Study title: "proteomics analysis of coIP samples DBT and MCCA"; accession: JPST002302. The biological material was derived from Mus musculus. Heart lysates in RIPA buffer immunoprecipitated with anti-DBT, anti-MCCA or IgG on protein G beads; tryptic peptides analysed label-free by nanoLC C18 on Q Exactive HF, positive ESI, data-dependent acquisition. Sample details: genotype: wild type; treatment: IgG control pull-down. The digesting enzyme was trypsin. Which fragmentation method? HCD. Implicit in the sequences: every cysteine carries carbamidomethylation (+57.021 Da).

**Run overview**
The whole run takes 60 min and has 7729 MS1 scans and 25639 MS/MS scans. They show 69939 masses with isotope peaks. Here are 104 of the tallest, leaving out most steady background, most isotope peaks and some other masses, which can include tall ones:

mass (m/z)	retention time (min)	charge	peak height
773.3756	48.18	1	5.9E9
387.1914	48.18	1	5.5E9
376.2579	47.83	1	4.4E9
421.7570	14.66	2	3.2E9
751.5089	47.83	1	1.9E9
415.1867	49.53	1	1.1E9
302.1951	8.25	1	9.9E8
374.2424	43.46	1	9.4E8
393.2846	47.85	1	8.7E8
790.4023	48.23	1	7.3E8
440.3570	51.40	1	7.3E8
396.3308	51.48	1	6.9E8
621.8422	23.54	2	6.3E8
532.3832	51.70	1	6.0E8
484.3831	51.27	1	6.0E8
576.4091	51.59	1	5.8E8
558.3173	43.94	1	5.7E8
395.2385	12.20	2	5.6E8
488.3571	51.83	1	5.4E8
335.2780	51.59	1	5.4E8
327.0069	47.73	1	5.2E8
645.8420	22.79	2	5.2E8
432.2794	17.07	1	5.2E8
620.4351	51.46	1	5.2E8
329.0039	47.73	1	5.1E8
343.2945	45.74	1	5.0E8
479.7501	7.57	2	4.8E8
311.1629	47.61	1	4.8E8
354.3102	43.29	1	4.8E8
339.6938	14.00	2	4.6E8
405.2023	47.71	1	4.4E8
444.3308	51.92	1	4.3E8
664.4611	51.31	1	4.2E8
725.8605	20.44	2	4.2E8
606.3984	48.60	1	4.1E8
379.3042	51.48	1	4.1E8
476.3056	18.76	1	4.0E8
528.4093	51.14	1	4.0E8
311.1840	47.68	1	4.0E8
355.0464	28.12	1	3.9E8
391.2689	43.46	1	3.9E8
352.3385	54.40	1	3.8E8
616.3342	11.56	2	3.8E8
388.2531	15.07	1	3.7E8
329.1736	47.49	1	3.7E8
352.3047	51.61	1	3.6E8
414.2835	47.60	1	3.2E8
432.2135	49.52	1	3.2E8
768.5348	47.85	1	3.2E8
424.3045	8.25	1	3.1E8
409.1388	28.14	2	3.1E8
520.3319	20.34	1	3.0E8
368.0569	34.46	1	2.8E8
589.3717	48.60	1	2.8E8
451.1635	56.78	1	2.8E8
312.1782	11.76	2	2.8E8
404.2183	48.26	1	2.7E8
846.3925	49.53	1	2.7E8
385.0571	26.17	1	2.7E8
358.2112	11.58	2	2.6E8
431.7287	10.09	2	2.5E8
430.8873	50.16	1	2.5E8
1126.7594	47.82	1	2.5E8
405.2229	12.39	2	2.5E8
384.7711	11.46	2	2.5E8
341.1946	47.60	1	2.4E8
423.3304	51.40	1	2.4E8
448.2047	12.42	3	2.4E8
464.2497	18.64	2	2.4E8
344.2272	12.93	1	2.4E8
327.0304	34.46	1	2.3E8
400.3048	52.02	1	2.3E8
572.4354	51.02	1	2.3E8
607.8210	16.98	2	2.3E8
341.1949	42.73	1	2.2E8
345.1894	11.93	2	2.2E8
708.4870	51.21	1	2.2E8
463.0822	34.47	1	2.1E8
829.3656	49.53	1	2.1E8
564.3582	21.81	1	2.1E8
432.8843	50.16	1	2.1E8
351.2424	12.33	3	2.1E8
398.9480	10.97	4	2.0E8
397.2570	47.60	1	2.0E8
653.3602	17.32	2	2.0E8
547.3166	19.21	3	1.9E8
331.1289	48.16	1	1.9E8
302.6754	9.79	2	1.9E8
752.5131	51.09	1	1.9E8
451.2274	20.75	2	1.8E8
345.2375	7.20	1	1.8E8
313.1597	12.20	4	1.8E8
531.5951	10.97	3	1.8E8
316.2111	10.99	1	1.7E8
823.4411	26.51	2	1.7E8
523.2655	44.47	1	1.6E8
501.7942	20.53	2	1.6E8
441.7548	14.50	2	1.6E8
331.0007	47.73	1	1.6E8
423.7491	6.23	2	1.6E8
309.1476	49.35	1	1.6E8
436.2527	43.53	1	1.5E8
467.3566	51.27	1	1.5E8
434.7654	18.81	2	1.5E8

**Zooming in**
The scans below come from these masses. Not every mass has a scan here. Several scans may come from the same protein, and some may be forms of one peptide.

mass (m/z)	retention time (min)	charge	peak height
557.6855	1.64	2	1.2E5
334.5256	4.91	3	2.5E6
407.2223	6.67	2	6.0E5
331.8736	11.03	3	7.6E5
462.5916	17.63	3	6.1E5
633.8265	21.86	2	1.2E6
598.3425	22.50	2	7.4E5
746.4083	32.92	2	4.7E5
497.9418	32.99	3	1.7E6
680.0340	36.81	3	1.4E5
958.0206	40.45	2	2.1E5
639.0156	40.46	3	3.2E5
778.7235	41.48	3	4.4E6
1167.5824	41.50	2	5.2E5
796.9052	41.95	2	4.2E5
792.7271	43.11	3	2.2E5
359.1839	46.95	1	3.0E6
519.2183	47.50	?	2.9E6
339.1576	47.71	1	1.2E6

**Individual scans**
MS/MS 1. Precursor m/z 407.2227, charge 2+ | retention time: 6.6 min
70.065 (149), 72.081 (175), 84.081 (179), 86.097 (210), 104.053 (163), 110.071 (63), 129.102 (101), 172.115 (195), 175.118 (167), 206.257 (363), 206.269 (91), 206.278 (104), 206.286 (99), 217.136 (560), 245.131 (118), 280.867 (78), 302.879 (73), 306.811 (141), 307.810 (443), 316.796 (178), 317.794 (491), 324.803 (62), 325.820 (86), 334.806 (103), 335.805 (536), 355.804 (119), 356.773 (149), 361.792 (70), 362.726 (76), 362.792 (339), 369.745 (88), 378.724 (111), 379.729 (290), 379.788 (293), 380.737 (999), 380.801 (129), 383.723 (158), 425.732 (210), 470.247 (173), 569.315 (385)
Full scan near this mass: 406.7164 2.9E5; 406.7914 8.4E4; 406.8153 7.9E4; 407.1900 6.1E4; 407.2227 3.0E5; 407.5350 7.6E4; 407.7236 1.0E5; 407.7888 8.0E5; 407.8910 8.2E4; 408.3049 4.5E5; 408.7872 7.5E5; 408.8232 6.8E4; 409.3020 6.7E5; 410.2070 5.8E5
Explained peaks: 72.081 (immonium V); 86.097 (immonium L/I); 104.053 (immonium M); 110.071 (immonium H); 175.118 (y1); 217.136 (a2); 245.131 (b2); 470.247 (y4); 569.315 (y5)
Peptide: MIVTGHR - 90%

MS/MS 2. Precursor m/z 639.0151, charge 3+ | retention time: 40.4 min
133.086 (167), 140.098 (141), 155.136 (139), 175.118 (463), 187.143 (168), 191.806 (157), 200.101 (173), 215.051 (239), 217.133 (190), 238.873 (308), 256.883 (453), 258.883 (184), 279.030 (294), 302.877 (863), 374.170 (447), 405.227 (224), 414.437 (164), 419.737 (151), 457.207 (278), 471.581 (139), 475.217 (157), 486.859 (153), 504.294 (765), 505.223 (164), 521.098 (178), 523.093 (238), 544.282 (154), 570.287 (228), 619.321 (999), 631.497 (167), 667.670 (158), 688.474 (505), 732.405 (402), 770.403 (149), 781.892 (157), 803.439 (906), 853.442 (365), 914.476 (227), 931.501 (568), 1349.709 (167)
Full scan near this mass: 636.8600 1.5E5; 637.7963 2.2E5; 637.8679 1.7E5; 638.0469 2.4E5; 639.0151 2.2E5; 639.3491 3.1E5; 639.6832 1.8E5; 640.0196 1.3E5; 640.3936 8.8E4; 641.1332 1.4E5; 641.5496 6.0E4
Explained peaks: 175.118 (y1); 200.101 (internal QA); 374.170 (internal PFE); 405.227 (y3); 475.217 (internal PFET); 504.294 (y4); 619.321 (y5); 732.405 (y6); 770.403 (b7); 803.439 (y7); 853.442 (b8-H2O); 914.476 (y8-NH3); 931.501 (y8)
Peptide: LPSVPFETIQALDVVMR - 99%

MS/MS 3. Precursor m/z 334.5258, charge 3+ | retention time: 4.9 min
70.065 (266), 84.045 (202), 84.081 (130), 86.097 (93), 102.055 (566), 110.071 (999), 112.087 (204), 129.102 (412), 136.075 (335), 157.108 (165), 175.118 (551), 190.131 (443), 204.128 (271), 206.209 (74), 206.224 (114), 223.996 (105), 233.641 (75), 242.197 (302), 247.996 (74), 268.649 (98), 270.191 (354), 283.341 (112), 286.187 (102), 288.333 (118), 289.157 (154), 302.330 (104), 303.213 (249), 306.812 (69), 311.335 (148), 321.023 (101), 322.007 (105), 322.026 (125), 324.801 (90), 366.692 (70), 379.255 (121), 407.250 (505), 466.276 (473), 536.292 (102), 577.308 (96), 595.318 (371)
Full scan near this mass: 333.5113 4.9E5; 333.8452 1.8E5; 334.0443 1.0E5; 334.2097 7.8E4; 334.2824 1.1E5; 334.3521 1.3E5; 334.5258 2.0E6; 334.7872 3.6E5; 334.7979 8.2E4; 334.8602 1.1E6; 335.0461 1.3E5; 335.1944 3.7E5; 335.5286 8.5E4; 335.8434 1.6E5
Explained peaks: 84.045 (immonium E-H2O); 84.081 (immonium K-NH3); 86.097 (immonium L/I); 102.055 (immonium E); 110.071 (immonium H); 112.087 (immonium R-NH3); 136.075 (immonium Y); 157.108 (y1-H2O); 175.118 (y1); 204.128 (b3^2); 233.641 (y3^2); 242.197 (a2); 268.649 (b4^2); 270.191 (b2); 286.187 (y2-NH3); 289.157 (y4-H2O^2); 303.213 (y2); 366.692 (y5^2); 379.255 (a3); 407.250 (b3); 466.276 (y3); 536.292 (b4); 577.308 (y4-H2O); 595.318 (y4)
Peptide: RIHEYKR - 99%

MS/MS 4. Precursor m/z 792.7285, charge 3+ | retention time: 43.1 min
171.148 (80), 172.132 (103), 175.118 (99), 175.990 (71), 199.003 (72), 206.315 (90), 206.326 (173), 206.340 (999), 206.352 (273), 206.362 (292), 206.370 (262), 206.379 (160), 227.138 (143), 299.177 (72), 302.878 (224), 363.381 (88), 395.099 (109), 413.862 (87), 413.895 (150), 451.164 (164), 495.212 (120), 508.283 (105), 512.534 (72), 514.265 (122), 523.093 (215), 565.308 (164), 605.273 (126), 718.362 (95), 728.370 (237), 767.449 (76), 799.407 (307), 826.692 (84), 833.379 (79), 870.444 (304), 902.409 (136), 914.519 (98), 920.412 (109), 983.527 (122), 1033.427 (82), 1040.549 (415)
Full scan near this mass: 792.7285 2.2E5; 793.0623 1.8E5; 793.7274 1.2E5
Explained peaks: 175.118 (y1); 227.138 (b2); 508.283 (y4); 565.308 (y5); 605.273 (b5); 718.362 (b6); 728.370 (y6); 799.407 (y7); 833.379 (b7); 870.444 (y8); 902.409 (b8-H2O); 920.412 (b8); 983.527 (y9); 1040.549 (y10)
Peptide: (ac)-LAACFLDSMATLGLAAYGYGIR - 85%; or none of these - 15%

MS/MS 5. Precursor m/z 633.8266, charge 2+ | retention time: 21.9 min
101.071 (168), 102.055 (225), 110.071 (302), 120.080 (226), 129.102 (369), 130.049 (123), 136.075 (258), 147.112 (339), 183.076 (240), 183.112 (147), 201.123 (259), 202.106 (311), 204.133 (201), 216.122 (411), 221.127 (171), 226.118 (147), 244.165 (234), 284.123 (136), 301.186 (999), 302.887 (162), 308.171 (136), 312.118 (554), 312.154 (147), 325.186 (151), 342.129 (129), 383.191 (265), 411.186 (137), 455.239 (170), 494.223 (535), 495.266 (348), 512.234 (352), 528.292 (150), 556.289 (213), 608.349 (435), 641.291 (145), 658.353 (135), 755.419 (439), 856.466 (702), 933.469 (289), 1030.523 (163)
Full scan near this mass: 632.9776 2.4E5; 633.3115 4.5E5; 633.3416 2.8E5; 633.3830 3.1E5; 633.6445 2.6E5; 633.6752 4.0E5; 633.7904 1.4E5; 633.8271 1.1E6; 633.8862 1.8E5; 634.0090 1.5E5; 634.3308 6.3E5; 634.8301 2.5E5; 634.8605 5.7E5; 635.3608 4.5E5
Explained peaks: 101.071 (immonium Q); 102.055 (immonium E); 110.071 (immonium H); 120.080 (immonium F); 129.102 (y1-H2O); 147.112 (y1); 183.076 (b2); 183.112 (internal VT-H2O); 201.123 (internal VT); 204.133 (y2); 284.123 (a3); 301.186 (y3); 308.171 (internal LGH); 312.118 (b3); 383.191 (a4); 411.186 (b4); 455.239 (internal FLGH); 494.223 (b5-H2O); 495.266 (y5); 512.234 (b5); 608.349 (y6); 641.291 (b6-H2O); 755.419 (y7); 856.466 (y8)
Peptide: (pyro)-QAEVTFLGHPGK - 99%

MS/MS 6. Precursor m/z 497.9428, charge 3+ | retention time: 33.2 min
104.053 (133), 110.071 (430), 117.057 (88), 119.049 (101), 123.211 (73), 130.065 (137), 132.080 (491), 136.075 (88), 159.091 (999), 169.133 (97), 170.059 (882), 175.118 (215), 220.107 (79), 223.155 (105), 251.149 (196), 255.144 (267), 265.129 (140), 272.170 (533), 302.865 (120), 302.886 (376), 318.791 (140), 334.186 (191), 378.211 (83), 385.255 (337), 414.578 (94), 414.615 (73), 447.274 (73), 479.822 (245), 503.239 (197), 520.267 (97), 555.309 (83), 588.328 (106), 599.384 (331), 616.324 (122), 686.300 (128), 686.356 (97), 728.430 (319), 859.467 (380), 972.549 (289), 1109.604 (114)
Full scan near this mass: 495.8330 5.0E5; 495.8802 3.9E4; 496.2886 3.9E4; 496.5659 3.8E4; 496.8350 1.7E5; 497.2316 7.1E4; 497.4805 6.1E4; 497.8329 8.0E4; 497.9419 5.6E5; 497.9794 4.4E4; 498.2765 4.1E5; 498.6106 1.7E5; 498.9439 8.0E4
Explained peaks: 104.053 (immonium M); 110.071 (immonium H); 159.091 (immonium W); 175.118 (y1); 223.155 (internal HL-CO); 251.149 (internal HL); 255.144 (y2-NH3); 272.170 (y2); 334.186 (internal PVH); 385.255 (y3); 520.267 (b4); 555.309 (y9^2); 599.384 (y5); 728.430 (y6); 859.467 (y7); 972.549 (y8); 1109.604 (y9)
Peptide: WPVHLMETLLPR - 99%

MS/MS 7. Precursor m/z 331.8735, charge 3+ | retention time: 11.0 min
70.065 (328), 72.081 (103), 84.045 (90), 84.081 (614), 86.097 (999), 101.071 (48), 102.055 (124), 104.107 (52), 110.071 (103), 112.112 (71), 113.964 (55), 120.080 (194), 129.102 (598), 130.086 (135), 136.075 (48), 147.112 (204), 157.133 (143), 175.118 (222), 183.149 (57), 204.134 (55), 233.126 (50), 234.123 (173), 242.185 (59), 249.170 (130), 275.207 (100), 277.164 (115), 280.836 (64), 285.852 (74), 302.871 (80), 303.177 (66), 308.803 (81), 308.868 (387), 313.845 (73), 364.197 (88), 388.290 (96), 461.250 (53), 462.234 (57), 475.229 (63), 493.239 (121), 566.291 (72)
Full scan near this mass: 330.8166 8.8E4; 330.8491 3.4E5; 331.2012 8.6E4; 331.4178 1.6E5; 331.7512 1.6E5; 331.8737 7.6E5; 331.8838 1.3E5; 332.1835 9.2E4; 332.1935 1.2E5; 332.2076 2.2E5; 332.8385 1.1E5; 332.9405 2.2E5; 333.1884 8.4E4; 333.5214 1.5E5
Explained peaks: 84.045 (immonium E-H2O); 84.081 (immonium K-NH3); 86.097 (immonium L/I); 102.055 (immonium E); 110.071 (immonium H); 112.112 (a1); 129.102 (y1-H2O); 130.086 (y1-NH3); 147.112 (y1); 249.170 (a2); 275.207 (y2); 277.164 (b2); 364.197 (b3); 388.290 (y3); 475.229 (b4-H2O); 493.239 (b4)
Peptide: (+26)-IHSEILKK - 85%; or none of these - 15%

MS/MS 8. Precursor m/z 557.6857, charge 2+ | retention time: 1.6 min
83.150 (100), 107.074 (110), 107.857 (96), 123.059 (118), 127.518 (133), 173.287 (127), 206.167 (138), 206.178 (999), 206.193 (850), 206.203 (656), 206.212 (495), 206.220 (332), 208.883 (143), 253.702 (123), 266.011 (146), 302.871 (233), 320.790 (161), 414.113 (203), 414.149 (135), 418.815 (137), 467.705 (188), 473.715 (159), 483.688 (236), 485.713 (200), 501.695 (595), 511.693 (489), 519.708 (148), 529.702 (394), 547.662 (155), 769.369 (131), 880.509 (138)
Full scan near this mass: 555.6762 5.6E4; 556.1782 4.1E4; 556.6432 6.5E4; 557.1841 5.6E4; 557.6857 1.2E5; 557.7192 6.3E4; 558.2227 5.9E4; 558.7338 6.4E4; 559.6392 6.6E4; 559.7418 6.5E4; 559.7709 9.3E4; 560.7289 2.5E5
Explained peaks: none
Peptide: none found

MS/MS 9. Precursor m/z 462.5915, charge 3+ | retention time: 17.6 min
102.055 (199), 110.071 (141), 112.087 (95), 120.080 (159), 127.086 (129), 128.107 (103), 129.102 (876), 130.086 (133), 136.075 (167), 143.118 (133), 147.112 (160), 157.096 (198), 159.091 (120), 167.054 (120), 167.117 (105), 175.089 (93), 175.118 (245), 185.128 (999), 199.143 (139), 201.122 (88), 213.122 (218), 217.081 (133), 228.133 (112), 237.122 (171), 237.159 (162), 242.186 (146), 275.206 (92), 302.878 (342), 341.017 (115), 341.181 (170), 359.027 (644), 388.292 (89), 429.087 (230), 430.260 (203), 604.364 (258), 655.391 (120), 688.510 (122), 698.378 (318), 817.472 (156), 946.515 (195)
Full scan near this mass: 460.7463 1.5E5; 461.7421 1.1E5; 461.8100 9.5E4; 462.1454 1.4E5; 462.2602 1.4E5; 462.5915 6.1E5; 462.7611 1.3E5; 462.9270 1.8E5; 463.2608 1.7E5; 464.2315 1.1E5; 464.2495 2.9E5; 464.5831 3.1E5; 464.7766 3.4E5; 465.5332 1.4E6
Explained peaks: 102.055 (immonium E); 129.102 (y1-H2O); 130.086 (y1-NH3); 147.112 (y1); 185.128 (a2); 213.122 (b2); 228.133 (internal AGV); 275.206 (y2); 341.181 (b4); 388.292 (y3); 604.364 (y5); 817.472 (y7); 946.515 (y8)
Peptide: (ac)-GLAGVENVSELKK - 85%; or none of these - 15%

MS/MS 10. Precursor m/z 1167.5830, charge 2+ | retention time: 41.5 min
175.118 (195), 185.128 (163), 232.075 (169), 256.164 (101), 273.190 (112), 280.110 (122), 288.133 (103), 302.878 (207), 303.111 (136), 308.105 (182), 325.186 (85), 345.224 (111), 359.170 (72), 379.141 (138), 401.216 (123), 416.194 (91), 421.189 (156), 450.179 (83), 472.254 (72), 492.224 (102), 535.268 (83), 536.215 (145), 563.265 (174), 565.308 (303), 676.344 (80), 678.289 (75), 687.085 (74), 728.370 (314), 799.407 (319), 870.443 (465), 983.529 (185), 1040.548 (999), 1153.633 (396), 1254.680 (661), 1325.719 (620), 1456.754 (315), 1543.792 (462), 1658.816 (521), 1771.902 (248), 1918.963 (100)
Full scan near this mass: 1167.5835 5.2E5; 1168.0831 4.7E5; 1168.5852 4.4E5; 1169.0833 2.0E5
Relative to scan 4, the neutral mass is about 42.01 Da lighter. Recurring here: scan 4's y1, y5, y6, y7, y8, y9 and y10. Moved by the same mass: scan 4's b2 to 185.128, b5 to 563.265, b6 to 676.344.
Explained peaks: 175.118 (y1); 185.128 (b2); 232.075 (internal AC); 256.164 (b3); 280.110 (internal CF-CO); 303.111 (internal AAC); 308.105 (internal CF); 345.224 (y3); 379.141 (internal ACF); 416.194 (b4); 421.189 (internal CFL); 450.179 (internal AACF); 492.224 (internal ACFL); 535.268 (a5); 536.215 (internal CFLD); 563.265 (b5); 565.308 (y5); 676.344 (b6); 728.370 (y6); 799.407 (y7); 870.443 (y8); 983.529 (y9); 1040.548 (y10); 1153.633 (y11); 1254.680 (y12); 1325.719 (y13); 1456.754 (y14); 1543.792 (y15); 1658.816 (y16); 1771.902 (y17); 1918.963 (y18)
Peptide: LAACFLDSMATLGLAAYGYGIR - 99%

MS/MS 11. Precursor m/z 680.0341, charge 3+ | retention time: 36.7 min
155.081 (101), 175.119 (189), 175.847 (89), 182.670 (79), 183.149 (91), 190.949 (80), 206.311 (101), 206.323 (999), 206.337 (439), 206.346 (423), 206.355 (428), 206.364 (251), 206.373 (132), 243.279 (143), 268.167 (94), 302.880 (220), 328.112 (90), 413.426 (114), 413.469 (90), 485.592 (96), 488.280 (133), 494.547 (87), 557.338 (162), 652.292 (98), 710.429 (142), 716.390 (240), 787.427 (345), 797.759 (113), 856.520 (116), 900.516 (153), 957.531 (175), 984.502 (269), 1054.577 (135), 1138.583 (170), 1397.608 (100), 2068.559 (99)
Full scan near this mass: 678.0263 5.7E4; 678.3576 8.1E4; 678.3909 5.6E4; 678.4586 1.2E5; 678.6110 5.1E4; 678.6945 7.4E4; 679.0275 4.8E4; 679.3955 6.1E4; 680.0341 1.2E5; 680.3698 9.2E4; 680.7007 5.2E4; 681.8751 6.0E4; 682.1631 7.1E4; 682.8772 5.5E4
Explained peaks: 175.119 (y1); 488.280 (y4); 710.429 (b5); 716.390 (y6); 787.427 (y7); 900.516 (y8); 957.531 (y9); 984.502 (b7); 1054.577 (y10); 1138.583 (b9)
Peptide: (ac)-RWLVLCNPGLAEVIAER - 70%; or none of these - 30%

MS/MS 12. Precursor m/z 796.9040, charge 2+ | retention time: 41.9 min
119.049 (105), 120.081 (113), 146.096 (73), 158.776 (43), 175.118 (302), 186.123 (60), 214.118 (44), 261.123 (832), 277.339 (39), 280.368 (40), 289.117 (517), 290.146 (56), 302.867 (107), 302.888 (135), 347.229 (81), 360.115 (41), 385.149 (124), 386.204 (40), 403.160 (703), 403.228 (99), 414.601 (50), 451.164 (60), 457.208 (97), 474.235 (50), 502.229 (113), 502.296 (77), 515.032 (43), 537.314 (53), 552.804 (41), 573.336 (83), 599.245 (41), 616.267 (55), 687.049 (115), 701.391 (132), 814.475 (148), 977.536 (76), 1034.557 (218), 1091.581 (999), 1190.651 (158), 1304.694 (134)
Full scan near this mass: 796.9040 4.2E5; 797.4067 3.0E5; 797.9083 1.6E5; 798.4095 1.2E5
Explained peaks: 120.081 (immonium F); 175.118 (y1); 186.123 (internal NV-CO); 214.118 (internal NV); 261.123 (a2); 289.117 (b2); 290.146 (y2); 385.149 (b3-H2O); 386.204 (y3-NH3); 403.160 (b3); 403.228 (y3); 474.235 (a4); 502.229 (b4); 502.296 (y4); 573.336 (y5); 599.245 (b6-NH3); 616.267 (b6); 701.391 (y6); 814.475 (y7); 977.536 (y8); 1034.557 (y9); 1091.581 (y10); 1190.651 (y11); 1304.694 (y12)
Peptide: (+26)-DFNVGGYIQAVLDR - 80%; or none of these - 20%

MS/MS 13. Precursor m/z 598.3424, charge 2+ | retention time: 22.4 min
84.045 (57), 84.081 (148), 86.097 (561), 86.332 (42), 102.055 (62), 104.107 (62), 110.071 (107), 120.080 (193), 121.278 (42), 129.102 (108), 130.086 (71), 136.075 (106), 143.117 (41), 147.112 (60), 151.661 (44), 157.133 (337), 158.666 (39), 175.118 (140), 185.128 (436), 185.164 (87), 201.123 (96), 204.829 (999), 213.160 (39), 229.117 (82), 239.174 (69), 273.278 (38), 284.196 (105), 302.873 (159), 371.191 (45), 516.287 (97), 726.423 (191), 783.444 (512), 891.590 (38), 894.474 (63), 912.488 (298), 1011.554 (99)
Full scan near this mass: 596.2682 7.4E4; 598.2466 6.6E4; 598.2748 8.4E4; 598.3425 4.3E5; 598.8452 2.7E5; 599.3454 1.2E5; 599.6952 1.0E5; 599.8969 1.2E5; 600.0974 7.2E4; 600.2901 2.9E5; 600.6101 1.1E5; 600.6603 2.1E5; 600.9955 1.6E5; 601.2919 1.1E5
Explained peaks: 84.045 (immonium E-H2O); 86.097 (immonium L/I); 102.055 (immonium E); 157.133 (a2); 175.118 (y1); 185.128 (b2); 185.164 (internal LV-CO); 201.123 (internal VE-CO); 213.160 (internal LV); 229.117 (internal VE); 284.196 (b3); 516.287 (y4); 726.423 (y6); 783.444 (y7); 894.474 (y8-H2O); 912.488 (y8); 1011.554 (y9)
Peptide: ALVEGPLNNLR - 99%

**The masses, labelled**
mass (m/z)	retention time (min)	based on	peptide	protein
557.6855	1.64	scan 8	not assigned	-
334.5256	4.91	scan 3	RIHEYKR	Pygm (or a close relative)
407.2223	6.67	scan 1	MIVTGHR	Lonp1
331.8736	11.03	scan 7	(+26)-IHSEILKK	Pygm
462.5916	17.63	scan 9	(ac)-GLAGVENVSELKK	Pygm
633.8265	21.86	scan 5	(pyro)-QAEVTFLGHPGK	Nid1
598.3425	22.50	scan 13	ALVEGPLNNLR	Upf1
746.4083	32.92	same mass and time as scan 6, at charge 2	WPVHLMETLLPR	Pygm
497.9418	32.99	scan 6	WPVHLMETLLPR	Pygm
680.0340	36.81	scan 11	(ac)-RWLVLCNPGLAEVIAER (uncertain)	Pygm, if the peptide is right
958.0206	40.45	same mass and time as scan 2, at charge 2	LPSVPFETIQALDVVMR	Ago2
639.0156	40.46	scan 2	LPSVPFETIQALDVVMR	Ago2
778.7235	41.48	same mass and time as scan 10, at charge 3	LAACFLDSMATLGLAAYGYGIR	Pygm (or a close relative)
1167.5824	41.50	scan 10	LAACFLDSMATLGLAAYGYGIR	Pygm (or a close relative)
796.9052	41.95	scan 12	(+26)-DFNVGGYIQAVLDR (uncertain)	Pygm, if the peptide is right
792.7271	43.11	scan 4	(ac)-LAACFLDSMATLGLAAYGYGIR	Pygm (or a close relative)
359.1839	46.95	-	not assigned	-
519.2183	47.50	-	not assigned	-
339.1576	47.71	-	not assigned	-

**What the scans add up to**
- Scans 3, 4, 6, 7, 9 and 10: 5 peptides of Glycogen phosphorylase, muscle form (Pygm, Q9WUB3). These scans cover residues 18-30, 140-161, 388-399, 459-466 and 570-576 of its 842 residues. 2 of the peptides could also come from a close relative. Scans 11 and 12 may belong here too.